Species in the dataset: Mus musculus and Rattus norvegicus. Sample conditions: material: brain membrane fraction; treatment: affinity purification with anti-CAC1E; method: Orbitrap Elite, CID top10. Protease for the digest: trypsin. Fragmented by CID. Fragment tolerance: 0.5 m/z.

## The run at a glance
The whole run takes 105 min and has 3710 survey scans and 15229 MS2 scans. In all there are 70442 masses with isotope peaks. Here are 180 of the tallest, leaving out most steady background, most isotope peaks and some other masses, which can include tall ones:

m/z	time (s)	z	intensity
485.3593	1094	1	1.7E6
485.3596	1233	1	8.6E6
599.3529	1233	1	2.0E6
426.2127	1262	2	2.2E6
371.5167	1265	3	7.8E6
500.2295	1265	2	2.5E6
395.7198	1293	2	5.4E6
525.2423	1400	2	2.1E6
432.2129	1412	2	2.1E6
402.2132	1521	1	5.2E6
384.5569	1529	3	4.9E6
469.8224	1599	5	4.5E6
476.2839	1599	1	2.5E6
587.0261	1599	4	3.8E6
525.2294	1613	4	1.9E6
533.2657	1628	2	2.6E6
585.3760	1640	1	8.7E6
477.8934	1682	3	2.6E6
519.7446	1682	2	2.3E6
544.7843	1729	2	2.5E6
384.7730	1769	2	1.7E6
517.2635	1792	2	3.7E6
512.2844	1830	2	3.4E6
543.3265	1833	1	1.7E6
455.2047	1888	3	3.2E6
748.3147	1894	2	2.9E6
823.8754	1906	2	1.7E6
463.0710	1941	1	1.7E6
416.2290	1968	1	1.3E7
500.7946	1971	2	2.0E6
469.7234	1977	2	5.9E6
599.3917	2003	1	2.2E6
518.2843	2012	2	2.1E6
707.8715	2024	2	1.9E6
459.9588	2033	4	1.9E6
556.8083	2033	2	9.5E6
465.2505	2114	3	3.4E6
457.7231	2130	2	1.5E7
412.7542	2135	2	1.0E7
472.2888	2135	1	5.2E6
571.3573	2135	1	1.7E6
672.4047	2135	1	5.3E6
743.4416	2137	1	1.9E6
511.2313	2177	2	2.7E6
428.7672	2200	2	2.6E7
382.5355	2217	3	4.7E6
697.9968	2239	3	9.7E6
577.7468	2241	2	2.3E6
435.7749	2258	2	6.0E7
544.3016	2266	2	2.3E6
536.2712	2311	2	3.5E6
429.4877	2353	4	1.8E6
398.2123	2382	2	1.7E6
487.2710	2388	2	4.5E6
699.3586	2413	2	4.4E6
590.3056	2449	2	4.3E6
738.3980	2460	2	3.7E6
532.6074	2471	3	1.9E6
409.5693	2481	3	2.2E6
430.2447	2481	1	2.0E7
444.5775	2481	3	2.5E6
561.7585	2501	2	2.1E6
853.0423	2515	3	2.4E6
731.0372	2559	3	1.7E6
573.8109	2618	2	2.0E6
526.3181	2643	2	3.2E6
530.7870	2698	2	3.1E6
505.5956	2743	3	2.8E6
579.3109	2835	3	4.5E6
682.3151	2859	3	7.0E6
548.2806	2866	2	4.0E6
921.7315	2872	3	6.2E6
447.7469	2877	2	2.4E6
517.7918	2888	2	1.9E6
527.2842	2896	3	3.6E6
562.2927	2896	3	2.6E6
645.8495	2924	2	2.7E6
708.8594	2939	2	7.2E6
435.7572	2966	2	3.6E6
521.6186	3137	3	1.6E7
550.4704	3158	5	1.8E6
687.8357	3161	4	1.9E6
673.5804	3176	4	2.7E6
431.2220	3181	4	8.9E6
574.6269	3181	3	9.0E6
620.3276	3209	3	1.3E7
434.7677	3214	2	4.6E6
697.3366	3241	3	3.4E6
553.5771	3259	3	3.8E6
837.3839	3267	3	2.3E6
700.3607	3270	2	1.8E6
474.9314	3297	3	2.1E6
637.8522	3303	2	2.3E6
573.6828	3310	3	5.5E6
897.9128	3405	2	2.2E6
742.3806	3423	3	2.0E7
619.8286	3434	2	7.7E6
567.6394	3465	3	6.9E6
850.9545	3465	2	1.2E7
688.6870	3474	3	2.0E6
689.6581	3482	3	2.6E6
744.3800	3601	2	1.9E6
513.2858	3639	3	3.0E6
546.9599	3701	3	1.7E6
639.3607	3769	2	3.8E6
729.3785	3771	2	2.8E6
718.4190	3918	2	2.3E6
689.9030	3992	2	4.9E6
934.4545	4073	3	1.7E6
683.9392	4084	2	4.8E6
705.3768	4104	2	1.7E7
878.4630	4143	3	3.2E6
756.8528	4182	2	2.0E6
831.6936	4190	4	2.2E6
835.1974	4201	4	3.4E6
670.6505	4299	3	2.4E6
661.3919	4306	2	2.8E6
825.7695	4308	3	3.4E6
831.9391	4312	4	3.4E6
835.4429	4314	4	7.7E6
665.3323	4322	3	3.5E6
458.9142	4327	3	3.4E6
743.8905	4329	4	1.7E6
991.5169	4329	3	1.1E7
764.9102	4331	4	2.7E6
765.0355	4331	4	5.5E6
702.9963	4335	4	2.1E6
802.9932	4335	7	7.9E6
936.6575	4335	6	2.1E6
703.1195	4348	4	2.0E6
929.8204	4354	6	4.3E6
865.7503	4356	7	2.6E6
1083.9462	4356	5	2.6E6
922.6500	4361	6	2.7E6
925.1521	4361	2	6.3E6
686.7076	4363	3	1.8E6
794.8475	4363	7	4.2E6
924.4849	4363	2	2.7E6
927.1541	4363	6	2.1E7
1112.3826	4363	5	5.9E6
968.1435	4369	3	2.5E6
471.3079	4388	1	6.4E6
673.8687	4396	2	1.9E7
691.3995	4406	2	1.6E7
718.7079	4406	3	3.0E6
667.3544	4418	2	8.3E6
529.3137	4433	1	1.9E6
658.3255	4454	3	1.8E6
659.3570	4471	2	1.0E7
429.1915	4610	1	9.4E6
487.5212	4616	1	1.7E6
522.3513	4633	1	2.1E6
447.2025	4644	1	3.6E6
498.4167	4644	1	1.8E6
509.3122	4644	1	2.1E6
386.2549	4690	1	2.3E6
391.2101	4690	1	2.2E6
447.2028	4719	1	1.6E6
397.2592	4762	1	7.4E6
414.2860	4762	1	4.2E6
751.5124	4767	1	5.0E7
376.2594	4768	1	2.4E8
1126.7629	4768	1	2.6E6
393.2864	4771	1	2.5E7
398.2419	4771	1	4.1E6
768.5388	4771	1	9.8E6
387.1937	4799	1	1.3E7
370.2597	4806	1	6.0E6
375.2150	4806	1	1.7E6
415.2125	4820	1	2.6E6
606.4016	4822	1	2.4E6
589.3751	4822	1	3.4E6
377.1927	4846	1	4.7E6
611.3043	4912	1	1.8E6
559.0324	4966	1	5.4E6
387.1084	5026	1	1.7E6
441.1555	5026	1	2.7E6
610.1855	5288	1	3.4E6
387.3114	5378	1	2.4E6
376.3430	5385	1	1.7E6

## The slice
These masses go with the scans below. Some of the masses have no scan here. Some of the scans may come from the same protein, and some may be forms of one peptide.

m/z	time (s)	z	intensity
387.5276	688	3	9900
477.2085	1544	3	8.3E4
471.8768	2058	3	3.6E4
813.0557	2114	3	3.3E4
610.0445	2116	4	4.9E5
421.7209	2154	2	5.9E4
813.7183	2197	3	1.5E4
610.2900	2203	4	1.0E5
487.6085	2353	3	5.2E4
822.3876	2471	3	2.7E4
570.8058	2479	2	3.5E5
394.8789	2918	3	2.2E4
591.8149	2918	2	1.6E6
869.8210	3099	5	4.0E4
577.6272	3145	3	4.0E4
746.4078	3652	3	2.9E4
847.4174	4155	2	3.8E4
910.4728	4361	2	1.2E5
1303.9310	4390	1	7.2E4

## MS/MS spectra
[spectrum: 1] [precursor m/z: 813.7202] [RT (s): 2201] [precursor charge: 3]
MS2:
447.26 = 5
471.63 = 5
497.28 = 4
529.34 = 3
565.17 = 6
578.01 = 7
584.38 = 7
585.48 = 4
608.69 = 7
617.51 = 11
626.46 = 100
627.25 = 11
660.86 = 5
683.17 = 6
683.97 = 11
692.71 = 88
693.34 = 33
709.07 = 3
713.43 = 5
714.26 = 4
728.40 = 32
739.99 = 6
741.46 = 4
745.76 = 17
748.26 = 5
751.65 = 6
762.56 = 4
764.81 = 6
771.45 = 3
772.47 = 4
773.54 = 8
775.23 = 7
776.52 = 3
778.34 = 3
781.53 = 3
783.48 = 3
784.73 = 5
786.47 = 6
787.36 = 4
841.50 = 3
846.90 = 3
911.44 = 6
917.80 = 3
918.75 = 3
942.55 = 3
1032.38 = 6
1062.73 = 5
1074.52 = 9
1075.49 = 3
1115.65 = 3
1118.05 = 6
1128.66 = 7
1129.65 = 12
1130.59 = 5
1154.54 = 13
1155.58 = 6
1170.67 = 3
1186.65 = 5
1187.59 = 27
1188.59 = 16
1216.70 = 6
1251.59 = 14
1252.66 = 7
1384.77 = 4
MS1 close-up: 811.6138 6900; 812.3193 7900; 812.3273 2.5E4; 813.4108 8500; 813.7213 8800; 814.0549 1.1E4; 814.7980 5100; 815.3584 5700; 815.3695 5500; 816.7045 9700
Shortlist:
1) SVQSSN[+0.9840]HGIYLPPDTQEHAGSGR with an M+1 precursor, 0.85
2) SVQ[+0.9840]SSNHGIYLPPDTQEHAGSGR with an M+1 precursor, 0.05
From: Voltage-dependent R-type calcium channel subunit alpha (Cacna1e, A0A1D5RLU3, Mus musculus)
Ion assignments for the first candidate: {"626.46": "y12²⁺", "1187.59": "b11", "745.76": "y21-H2O³⁺ or y21-NH3³⁺", "1188.59": "b11 M+1", "1251.59": "y12", "1154.54": "y11", "617.51": "y12-H2O²⁺", "1074.52": "b10", "1252.66": "y12 M+1", "584.38": "y6", "578.01": "y11²⁺", "1155.58": "y11 M+1", "911.44": "b9", "713.43": "y7", "1062.73": "y20²⁺", "447.26": "y5", "741.46": "b7", "841.50": "y8", "942.55": "y9", "1075.49": "b10 M+1"}

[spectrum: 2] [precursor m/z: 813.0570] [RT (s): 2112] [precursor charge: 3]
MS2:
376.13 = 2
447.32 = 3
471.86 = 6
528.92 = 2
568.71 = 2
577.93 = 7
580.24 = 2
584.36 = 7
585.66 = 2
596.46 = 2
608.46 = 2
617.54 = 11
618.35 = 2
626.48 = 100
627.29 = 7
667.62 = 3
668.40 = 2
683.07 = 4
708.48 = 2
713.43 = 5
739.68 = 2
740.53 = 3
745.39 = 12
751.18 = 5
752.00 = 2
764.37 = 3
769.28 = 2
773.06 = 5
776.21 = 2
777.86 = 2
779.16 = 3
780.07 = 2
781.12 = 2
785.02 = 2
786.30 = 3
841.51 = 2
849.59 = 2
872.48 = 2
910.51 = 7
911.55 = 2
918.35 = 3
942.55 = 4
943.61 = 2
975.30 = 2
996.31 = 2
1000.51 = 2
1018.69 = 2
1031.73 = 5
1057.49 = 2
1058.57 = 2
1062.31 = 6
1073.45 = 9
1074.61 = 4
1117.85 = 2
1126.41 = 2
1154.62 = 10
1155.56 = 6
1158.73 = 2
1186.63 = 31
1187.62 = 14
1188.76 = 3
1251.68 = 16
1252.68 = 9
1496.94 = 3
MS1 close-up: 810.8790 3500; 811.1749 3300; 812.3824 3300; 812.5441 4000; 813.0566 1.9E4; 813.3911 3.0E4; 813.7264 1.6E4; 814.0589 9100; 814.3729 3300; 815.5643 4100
Shortlist:
1) SVQSSNHGIYLPPDTQEHAGSGR, 0.99
From: Voltage-dependent R-type calcium channel subunit alpha (Cacna1e, A0A1D5RLU3, Mus musculus)
Ion assignments: {"626.48": "y12²⁺", "1186.63": "b11", "1251.68": "y12", "1187.62": "b11 M+1", "745.39": "y21-H2O³⁺ or y21-NH3³⁺", "617.54": "y12-H2O²⁺", "1154.62": "y11", "1073.45": "b10", "1252.68": "y12 M+1", "577.93": "y11²⁺", "910.51": "b9", "584.36": "y6", "1155.56": "y11 M+1", "1062.31": "y20²⁺", "471.86": "y9²⁺", "1031.73": "b19²⁺", "713.43": "y7", "683.07": "y13²⁺", "942.55": "y9", "1074.61": "b10 M+1", "447.32": "y5", "740.53": "b7", "764.37": "y14²⁺", "911.55": "b9 M+1", "849.59": "y16²⁺", "943.61": "y9 M+1", "841.51": "y8"}

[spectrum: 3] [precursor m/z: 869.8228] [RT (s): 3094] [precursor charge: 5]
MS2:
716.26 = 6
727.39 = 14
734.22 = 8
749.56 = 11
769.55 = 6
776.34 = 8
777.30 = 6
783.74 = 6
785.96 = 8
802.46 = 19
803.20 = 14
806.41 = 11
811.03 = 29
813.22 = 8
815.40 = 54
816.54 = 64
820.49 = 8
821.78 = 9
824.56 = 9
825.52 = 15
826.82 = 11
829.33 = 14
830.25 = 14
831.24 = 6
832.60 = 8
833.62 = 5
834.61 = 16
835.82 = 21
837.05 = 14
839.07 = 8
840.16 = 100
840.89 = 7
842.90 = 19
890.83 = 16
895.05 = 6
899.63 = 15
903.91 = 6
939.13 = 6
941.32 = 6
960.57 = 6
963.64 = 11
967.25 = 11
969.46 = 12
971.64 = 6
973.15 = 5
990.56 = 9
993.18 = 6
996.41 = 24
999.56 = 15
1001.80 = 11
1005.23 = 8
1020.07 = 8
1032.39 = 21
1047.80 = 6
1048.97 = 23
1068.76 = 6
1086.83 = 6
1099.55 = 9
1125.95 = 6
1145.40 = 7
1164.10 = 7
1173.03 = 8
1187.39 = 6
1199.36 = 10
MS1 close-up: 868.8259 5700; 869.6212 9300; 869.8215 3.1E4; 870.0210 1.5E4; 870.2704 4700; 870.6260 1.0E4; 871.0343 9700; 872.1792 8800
Shortlist: unidentified

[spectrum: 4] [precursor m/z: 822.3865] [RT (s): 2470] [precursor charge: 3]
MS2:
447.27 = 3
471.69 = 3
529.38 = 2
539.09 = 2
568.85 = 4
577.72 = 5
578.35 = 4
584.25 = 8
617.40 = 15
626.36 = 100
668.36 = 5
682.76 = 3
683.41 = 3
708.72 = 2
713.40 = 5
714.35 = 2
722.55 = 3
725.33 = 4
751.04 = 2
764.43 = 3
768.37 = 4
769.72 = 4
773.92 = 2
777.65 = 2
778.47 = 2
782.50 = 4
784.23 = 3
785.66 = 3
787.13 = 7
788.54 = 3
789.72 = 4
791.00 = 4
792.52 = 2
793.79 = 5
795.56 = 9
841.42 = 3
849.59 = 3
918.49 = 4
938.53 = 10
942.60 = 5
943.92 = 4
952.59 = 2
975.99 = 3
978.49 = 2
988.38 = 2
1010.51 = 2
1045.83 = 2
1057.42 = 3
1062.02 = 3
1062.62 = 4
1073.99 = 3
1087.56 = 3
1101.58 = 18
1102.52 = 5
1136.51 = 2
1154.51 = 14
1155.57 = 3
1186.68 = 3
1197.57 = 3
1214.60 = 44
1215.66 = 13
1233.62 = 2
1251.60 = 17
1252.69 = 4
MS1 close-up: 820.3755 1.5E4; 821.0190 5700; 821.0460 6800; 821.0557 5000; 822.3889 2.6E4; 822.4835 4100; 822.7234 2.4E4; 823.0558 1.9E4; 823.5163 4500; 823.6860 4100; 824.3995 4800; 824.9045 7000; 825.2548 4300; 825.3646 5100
Compared with scan 2, the neutral mass is about 27.99 Da heavier. Recurring here: that scan's y6, y7, y8, y11, y12, y12²⁺, y16²⁺ and y20²⁺. Shifted by that mass: scan 2's b7 to 768.37, b9 to 938.53, b10 to 1101.58, b11 to 1214.60.
Shortlist:
1) [+27.9949]-SVQSSNHGIYLPPDTQEHAGSGR, 0.70
2) S[+27.9949]VQSSNHGIYLPPDTQEHAGSGR, 0.10
3) none of these, 0.20
These differ only in where the modification sits.
From: Voltage-dependent R-type calcium channel subunit alpha (Cacna1e, A0A1D5RLU3, Mus musculus), if the peptide is right
Ion assignments for the first candidate: {"626.36": "y12²⁺", "1214.60": "b11", "1101.58": "b10", "1251.60": "y12", "617.40": "y12-H2O²⁺", "1154.51": "y11", "1215.66": "b11 M+1", "938.53": "b9", "584.25": "y6", "713.40": "y7", "1102.52": "b10 M+1", "768.37": "b7", "1252.69": "y12 M+1", "1057.42": "y10", "1155.57": "y11 M+1", "447.27": "y5", "1062.02": "y20²⁺", "849.59": "y16²⁺", "841.42": "y8", "1073.99": "b20²⁺", "714.35": "y7 M+1"}

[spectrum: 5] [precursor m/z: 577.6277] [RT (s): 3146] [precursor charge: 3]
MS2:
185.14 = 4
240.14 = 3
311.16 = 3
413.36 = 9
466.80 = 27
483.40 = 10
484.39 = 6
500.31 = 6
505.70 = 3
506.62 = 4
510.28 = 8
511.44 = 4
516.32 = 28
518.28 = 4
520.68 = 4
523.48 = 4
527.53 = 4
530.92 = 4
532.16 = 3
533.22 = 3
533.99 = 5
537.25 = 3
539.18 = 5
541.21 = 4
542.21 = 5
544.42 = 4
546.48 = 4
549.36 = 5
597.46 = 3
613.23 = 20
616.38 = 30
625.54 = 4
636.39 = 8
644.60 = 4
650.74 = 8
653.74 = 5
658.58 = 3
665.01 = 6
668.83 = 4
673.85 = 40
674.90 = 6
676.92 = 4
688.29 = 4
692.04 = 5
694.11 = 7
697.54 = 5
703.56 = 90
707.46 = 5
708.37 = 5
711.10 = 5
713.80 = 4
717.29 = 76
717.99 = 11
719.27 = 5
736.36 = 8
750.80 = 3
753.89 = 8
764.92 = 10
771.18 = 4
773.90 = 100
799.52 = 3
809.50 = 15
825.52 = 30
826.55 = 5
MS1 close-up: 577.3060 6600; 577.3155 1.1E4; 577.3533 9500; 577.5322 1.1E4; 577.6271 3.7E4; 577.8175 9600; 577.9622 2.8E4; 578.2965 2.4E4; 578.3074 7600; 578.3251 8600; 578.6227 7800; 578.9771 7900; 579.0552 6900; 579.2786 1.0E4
Shortlist:
1) LALSDSPDGRPGGFWR, 0.99
From: Voltage-gated potassium channel KCNC1 (Kcnc1, P25122, Rattus norvegicus)
Ion assignments: {"773.90": "y14²⁺", "717.29": "y13²⁺", "673.85": "y12²⁺", "616.38": "y11²⁺", "466.80": "y8²⁺", "809.50": "y15²⁺", "764.92": "y14-H2O²⁺", "500.31": "b5", "719.27": "y6", "185.14": "b2", "799.52": "b8"}

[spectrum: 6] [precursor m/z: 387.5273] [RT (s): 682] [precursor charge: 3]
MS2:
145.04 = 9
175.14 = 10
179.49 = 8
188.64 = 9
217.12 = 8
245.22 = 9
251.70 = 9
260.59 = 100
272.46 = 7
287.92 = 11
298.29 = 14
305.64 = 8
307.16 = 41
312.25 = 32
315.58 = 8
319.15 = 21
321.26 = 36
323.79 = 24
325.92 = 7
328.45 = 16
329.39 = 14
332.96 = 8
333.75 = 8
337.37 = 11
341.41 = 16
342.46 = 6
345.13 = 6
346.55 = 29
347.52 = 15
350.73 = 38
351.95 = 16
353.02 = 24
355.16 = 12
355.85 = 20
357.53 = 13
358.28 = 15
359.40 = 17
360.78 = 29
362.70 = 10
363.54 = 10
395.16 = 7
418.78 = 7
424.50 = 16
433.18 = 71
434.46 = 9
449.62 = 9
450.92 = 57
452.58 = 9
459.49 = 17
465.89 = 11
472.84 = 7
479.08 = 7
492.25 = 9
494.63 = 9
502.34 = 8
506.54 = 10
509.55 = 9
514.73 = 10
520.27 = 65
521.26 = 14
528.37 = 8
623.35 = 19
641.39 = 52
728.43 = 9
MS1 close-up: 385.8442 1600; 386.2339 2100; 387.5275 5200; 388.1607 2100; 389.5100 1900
Shortlist: unknown

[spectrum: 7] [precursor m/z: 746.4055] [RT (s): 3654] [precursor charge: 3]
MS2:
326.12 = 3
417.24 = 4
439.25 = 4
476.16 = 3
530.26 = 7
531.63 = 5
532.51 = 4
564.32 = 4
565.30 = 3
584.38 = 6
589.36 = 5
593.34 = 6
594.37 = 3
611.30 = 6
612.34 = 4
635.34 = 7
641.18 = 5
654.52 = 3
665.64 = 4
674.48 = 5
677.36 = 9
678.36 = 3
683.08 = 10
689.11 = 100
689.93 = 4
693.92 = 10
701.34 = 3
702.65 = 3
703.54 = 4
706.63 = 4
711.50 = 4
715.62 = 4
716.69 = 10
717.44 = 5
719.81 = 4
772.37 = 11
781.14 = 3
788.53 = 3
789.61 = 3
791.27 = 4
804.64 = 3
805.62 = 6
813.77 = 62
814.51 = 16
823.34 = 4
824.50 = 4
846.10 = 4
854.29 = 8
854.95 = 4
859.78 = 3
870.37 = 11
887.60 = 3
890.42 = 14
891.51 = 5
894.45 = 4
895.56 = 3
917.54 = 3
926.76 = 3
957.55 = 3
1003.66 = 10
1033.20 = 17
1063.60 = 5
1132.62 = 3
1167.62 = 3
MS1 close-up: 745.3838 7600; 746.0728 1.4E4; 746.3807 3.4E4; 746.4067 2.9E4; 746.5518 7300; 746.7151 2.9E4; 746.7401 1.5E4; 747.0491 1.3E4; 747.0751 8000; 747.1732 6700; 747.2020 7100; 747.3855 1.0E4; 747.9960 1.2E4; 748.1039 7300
Shortlist:
1) TAPDLLPQ[+0.9840]KPLPASAFIEDGR, 0.25
2) TAPDLLPQKPLPASAFIEDGR with an M+1 precursor, 0.20
3) none of these, 0.55
The 1 Da shift has two readings: isotope or deamidation.
From: Receptor-type tyrosine-protein phosphatase F (Ptprf, Q64604, Rattus norvegicus), if the peptide is right
Ion assignments for the first candidate: {"689.11": "y19³⁺", "813.77": "y15²⁺", "1033.20": "y19²⁺", "870.37": "y16²⁺", "1003.66": "b19²⁺", "593.34": "b6-H2O", "611.30": "b6", "589.36": "y5", "894.45": "y8", "476.16": "y4", "895.56": "y8 M+1"}

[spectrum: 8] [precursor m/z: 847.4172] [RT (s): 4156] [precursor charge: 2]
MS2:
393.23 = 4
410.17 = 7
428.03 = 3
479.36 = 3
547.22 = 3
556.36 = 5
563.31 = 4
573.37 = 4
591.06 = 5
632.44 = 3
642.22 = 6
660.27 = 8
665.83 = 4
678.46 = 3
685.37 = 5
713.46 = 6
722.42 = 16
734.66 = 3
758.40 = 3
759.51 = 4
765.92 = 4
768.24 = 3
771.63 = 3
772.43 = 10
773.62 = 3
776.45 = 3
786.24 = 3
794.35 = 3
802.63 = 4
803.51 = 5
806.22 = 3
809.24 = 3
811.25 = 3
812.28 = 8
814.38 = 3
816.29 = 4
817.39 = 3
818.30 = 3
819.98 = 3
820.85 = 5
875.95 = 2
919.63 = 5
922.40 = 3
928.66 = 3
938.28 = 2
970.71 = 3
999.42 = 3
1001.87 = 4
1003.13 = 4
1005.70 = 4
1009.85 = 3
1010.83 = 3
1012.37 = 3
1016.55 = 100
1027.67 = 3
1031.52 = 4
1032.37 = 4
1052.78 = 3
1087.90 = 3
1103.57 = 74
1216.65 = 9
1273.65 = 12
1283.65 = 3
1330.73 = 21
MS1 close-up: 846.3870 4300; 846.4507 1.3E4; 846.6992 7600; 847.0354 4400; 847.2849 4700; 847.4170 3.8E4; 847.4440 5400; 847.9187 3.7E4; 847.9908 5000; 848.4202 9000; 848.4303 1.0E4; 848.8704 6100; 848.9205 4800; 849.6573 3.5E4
Shortlist:
1) YSIGGLSPFSEYAFR, 0.99
From: Receptor-type tyrosine-protein phosphatase F (Ptprf, Q64604, Rattus norvegicus)
Ion assignments: {"1016.55": "y8", "1103.57": "y9", "1330.73": "y12", "722.42": "y13²⁺", "1273.65": "y11", "772.43": "y6", "1216.65": "y10", "685.37": "y5", "556.36": "y4", "573.37": "b6-H2O", "765.92": "y14²⁺", "563.31": "a6", "665.83": "y12²⁺", "773.62": "y6 M+1", "1283.65": "b12-H2O", "678.46": "b7"}

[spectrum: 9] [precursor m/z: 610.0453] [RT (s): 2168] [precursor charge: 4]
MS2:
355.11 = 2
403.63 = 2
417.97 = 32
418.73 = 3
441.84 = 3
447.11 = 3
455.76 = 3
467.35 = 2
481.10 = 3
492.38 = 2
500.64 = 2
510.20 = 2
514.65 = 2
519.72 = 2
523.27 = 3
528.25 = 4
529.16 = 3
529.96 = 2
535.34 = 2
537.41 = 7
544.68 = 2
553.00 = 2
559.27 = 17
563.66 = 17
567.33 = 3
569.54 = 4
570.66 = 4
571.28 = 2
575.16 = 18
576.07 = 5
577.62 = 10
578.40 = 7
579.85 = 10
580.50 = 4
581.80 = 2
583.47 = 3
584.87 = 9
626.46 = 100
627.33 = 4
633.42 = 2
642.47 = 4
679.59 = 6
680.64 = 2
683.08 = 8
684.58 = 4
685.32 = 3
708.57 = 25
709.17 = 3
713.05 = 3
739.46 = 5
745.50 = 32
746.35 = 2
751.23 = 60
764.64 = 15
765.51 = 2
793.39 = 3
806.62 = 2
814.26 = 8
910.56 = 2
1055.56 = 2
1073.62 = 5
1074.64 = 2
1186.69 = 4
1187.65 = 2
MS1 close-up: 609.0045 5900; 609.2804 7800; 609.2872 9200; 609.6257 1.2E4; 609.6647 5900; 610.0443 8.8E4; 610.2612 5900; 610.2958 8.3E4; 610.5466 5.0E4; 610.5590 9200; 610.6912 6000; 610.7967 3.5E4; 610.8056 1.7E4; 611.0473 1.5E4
The same neutral mass as scan 2, in a different charge state. The peaks in common include that scan's b10, b11, y5, y11²⁺, y12²⁺, y13²⁺ and y14²⁺.
Shortlist:
1) SVQSSNHGIYLPPDTQEHAGSGR, 0.90
From: Voltage-dependent R-type calcium channel subunit alpha (Cacna1e, A0A1D5RLU3, Mus musculus)
Ion assignments: {"626.46": "y12²⁺", "751.23": "y21³⁺", "417.97": "y12³⁺", "708.57": "y20³⁺", "575.16": "a6", "764.64": "y14²⁺", "577.62": "y11²⁺", "584.87": "b11-H2O²⁺", "683.08": "y13²⁺", "537.41": "b10²⁺", "1073.62": "b10", "642.47": "b12²⁺", "1186.69": "b11", "447.11": "y5", "1055.56": "b10-H2O", "1187.65": "b11 M+1", "1074.64": "b10 M+1"}

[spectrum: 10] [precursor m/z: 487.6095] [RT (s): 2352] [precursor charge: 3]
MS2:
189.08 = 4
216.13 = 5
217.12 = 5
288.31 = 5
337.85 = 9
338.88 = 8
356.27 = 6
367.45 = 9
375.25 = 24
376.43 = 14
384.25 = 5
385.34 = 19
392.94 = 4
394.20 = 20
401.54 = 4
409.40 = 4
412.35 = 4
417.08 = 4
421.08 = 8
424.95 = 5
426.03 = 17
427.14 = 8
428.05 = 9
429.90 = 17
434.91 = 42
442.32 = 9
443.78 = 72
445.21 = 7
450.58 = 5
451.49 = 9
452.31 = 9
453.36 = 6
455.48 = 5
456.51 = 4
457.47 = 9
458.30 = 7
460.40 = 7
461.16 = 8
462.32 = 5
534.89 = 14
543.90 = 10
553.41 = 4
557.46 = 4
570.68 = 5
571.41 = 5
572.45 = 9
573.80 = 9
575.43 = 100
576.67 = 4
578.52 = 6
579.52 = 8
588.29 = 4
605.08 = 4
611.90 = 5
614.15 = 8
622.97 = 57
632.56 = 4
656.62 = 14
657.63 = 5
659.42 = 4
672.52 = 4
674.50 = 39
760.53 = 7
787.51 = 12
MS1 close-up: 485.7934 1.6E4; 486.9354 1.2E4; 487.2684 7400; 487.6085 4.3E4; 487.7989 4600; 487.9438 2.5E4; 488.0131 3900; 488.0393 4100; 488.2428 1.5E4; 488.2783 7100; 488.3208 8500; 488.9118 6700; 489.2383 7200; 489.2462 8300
Shortlist:
1) M[+15.9949]VQLSVLVPPSFK, 0.40
2) none of these, 0.60
From: Hemicentin 2 (Hmcn2, A0A8I5ZQ55, Rattus norvegicus), if the peptide is right
Ion assignments: {"575.43": "y5 or b5", "443.78": "y8²⁺ or b8²⁺", "434.91": "b8-H2O²⁺ or y8-H2O²⁺", "674.50": "y6", "375.25": "b3", "394.20": "y7²⁺ or b7²⁺", "385.34": "b7-H2O²⁺ or y7-H2O²⁺", "534.89": "y10-H2O²⁺", "787.51": "b7 or y7", "543.90": "y10²⁺", "337.85": "y6²⁺ or b6²⁺"}

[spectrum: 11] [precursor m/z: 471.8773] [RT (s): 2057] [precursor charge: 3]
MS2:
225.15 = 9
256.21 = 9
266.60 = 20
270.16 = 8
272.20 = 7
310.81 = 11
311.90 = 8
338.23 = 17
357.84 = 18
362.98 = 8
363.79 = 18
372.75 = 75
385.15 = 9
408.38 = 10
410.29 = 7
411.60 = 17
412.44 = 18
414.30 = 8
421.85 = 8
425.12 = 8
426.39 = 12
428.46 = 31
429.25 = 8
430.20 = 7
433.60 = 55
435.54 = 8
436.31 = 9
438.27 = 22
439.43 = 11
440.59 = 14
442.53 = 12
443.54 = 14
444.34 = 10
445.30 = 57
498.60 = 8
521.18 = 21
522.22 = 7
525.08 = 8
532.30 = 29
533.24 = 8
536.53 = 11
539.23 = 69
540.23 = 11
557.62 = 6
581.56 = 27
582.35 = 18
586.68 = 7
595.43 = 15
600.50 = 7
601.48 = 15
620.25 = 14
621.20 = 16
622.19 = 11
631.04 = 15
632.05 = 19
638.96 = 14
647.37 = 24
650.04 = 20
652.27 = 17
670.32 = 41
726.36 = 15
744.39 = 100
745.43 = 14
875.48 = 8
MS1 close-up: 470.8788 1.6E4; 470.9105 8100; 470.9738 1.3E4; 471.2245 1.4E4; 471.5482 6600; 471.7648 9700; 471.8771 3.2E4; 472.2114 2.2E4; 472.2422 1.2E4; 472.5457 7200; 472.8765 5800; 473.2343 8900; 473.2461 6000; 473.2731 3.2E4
Shortlist:
1) HSWQMPN[+0.9840]GHYR, 0.98
From: Voltage-dependent R-type calcium channel subunit alpha-1E (Cacna1e, Q61290, Mus musculus)
Ion assignments: {"744.39": "y6", "372.75": "y6²⁺", "670.32": "b5", "532.30": "y4", "647.37": "y5", "438.27": "y7²⁺", "338.23": "y2", "652.27": "b5-H2O", "595.43": "y9²⁺", "620.25": "b10²⁺", "638.96": "y10²⁺", "745.43": "y6 M+1", "225.15": "b2", "875.48": "y7", "533.24": "y4 M+1", "270.16": "b4²⁺"}

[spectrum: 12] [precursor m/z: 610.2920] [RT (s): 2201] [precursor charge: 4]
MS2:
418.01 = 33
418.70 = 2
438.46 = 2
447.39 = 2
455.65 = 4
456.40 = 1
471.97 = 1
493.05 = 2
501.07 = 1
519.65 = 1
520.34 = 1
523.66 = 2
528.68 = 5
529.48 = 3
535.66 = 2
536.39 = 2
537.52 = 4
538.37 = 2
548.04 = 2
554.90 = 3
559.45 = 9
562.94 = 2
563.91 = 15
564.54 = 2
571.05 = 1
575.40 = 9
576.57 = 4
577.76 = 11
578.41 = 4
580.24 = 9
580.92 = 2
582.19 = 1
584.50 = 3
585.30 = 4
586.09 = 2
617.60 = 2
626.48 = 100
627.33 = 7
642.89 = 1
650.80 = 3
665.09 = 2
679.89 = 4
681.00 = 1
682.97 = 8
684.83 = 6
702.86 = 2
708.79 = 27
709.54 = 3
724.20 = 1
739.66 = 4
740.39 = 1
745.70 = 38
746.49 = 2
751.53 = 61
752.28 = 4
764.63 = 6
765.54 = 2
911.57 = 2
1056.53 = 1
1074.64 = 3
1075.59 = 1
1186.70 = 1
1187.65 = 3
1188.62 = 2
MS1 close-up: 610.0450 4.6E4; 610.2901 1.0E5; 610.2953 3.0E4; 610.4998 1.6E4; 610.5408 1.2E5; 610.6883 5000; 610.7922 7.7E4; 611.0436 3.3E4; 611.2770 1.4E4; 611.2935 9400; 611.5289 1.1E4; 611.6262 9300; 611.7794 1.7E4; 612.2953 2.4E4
Relative to scan 9, the neutral mass is about 0.99 Da heavier. Shared peaks include that scan's y11²⁺, y12²⁺, y12³⁺, y14²⁺, y20³⁺ and y21³⁺.
Shortlist:
1) SVQSSN[+0.9840]HGIYLPPDTQEHAGSGR, 0.55
2) SVQ[+0.9840]SSNHGIYLPPDTQEHAGSGR, 0.30
3) none of these, 0.15
These differ only in where the modification sits.
From: Voltage-dependent R-type calcium channel subunit alpha (Cacna1e, A0A1D5RLU3, Mus musculus)
Ion assignments for the first candidate: {"626.48": "y12²⁺", "751.53": "y21³⁺", "418.01": "y12³⁺", "708.79": "y20³⁺", "577.76": "y11²⁺", "764.63": "y14²⁺", "1074.64": "b10", "1187.65": "b11", "1188.62": "b11 M+1", "1075.59": "b10 M+1"}

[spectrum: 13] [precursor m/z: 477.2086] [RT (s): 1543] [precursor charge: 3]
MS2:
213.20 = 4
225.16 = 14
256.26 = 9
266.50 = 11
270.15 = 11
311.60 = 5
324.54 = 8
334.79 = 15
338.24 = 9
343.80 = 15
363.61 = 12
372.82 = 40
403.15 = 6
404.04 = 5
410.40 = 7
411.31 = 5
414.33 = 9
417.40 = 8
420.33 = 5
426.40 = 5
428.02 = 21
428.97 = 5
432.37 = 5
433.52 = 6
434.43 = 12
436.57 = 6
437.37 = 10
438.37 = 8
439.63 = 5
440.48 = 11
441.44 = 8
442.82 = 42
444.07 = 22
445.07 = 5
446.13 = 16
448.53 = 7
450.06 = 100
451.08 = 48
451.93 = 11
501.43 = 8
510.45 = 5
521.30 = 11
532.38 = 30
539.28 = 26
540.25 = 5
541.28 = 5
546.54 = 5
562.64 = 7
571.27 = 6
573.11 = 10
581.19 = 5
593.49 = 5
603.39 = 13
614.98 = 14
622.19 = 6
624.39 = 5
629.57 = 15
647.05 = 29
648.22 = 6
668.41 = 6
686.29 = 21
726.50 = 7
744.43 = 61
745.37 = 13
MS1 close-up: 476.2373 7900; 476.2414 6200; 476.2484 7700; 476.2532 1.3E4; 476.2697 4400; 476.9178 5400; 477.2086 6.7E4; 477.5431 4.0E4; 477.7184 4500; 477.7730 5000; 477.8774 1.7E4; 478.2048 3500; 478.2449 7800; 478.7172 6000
Relative to scan 11, the neutral mass is about 15.99 Da heavier. Shared peaks include scan 11's b2, b4²⁺, y2, y4, y6 and y6²⁺. Shifted by that mass, divided by the ion's charge: scan 11's b5 to 686.29, y7²⁺ to 446.13, y9²⁺ to 603.39, y10²⁺ to 647.05.
Shortlist:
1) HSWQM[+15.9949]PN[+0.9840]GHYR, 0.98
From: Voltage-dependent R-type calcium channel subunit alpha-1E (Cacna1e, Q61290, Mus musculus)
Ion assignments: {"450.06": "b7²⁺", "744.43": "y6", "372.82": "y6²⁺", "532.38": "y4", "647.05": "y10²⁺", "539.28": "b4", "686.29": "b5", "446.13": "y7²⁺", "343.80": "b5²⁺", "334.79": "b5-H2O²⁺", "225.16": "b2", "603.39": "y9²⁺", "745.37": "y6 M+1", "521.30": "b4-H2O", "270.15": "b4²⁺", "338.24": "y2", "510.45": "y8²⁺", "540.25": "b4 M+1"}

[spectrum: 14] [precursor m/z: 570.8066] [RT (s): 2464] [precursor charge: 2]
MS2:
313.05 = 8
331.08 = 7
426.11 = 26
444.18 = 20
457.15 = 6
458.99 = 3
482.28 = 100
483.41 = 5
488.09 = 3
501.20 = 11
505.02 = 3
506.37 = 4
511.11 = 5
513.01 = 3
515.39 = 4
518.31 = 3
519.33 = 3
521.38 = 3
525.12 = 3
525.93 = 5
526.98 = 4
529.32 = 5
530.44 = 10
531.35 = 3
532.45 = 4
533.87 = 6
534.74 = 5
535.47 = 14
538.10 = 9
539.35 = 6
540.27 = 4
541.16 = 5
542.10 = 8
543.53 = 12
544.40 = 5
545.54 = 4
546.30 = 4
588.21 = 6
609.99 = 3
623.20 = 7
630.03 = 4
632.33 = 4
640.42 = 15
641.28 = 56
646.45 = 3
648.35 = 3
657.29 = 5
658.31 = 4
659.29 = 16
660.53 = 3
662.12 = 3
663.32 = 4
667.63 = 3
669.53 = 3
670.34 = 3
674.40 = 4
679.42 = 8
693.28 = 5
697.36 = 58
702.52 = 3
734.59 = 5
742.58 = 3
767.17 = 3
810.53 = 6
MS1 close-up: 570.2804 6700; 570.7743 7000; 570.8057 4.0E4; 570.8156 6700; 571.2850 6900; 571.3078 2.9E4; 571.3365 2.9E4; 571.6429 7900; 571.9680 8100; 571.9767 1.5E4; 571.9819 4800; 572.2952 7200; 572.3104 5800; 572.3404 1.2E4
Shortlist:
1) [+27.9949]-SNTIGSAPPLR, 0.80
2) none of these, 0.20
From: Voltage-dependent R-type calcium channel subunit alpha-1E (Cacna1e, Q61290, Mus musculus), if the peptide is right
Ion assignments: {"482.28": "y4", "697.36": "y7", "641.28": "b7-H2O", "426.11": "b4-H2O", "444.18": "b4", "659.29": "b7", "640.42": "y6", "501.20": "b5", "679.42": "y7-H2O", "313.05": "b3-H2O", "331.08": "b3", "588.21": "b6", "810.53": "y8", "483.41": "y4 M+1"}

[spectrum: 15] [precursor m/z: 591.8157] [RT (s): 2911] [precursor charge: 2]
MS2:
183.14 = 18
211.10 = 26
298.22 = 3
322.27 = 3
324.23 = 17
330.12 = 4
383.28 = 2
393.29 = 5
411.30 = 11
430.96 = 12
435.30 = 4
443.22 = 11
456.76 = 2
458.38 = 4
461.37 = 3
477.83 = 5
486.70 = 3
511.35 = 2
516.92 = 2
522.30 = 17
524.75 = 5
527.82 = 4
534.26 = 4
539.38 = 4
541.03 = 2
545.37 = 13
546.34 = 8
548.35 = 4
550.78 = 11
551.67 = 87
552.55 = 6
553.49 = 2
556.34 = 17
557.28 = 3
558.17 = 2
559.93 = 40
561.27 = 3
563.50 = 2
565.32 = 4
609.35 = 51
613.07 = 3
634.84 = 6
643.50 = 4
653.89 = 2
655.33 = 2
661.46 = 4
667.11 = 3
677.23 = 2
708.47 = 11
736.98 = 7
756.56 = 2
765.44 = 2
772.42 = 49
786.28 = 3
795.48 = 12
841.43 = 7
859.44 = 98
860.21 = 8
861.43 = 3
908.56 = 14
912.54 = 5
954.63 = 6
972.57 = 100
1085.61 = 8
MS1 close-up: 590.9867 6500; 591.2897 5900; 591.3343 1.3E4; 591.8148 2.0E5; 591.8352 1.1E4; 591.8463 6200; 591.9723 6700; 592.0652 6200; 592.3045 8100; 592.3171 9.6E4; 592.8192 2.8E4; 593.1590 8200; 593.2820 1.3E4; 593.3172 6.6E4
Shortlist:
1) PLLSYSSLM[+15.9949]R, 0.99
From: Voltage-dependent R-type calcium channel subunit alpha-1E (Cacna1e, Q61290, Mus musculus)
Ion assignments: {"972.57": "y8", "859.44": "y7", "609.35": "y5", "772.42": "y6", "211.10": "b2", "183.14": "a2", "556.34": "b5-H2O", "324.23": "b3", "522.30": "y4", "411.30": "b4", "1085.61": "y9", "841.43": "y7-H2O", "393.29": "b4-H2O", "661.46": "b6", "435.30": "y3", "557.28": "b5-H2O M+1", "322.27": "y2", "383.28": "a4"}

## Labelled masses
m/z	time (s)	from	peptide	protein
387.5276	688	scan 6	unknown	-
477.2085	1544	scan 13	HSWQM[+15.9949]PN[+0.9840]GHYR	Cacna1e
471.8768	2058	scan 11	HSWQMPN[+0.9840]GHYR	Cacna1e
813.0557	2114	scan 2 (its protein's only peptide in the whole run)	SVQSSNHGIYLPPDTQEHAGSGR	Cacna1e (rests on one peptide)
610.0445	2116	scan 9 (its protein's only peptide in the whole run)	SVQSSNHGIYLPPDTQEHAGSGR	Cacna1e (rests on one peptide)
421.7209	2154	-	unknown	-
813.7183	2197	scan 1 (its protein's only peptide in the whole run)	SVQSSN[+0.9840]HGIYLPPDTQEHAGSGR with an M+1 precursor	Cacna1e (rests on one peptide)
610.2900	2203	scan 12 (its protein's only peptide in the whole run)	SVQSSN[+0.9840]HGIYLPPDTQEHAGSGR (site uncertain)	Cacna1e (rests on one peptide)
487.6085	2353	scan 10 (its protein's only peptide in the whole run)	M[+15.9949]VQLSVLVPPSFK (only a guess)	Hmcn2, if the peptide is right (rests on one peptide)
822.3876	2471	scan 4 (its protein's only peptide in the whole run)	[+27.9949]-SVQSSNHGIYLPPDTQEHAGSGR (uncertain)	Cacna1e, if the peptide is right (rests on one peptide)
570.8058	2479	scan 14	[+27.9949]-SNTIGSAPPLR (uncertain)	Cacna1e, if the peptide is right
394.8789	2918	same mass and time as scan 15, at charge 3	PLLSYSSLM[+15.9949]R	Cacna1e
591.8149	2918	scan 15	PLLSYSSLM[+15.9949]R	Cacna1e
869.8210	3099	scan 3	unknown	-
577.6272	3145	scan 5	LALSDSPDGRPGGFWR	Kcnc1
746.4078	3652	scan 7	TAPDLLPQ[+0.9840]KPLPASAFIEDGR (only a guess)	Ptprf, if the peptide is right
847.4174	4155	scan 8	YSIGGLSPFSEYAFR	Ptprf
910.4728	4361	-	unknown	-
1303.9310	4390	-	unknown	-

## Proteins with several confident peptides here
- Scans 11, 13 and 15: 2 peptides of Voltage-dependent R-type calcium channel subunit alpha-1E (Cacna1e, Q61290, Mus musculus). These scans cover residues 2128-2137 and 2234-2244 of its 2272 residues. Scan 14 may belong here too.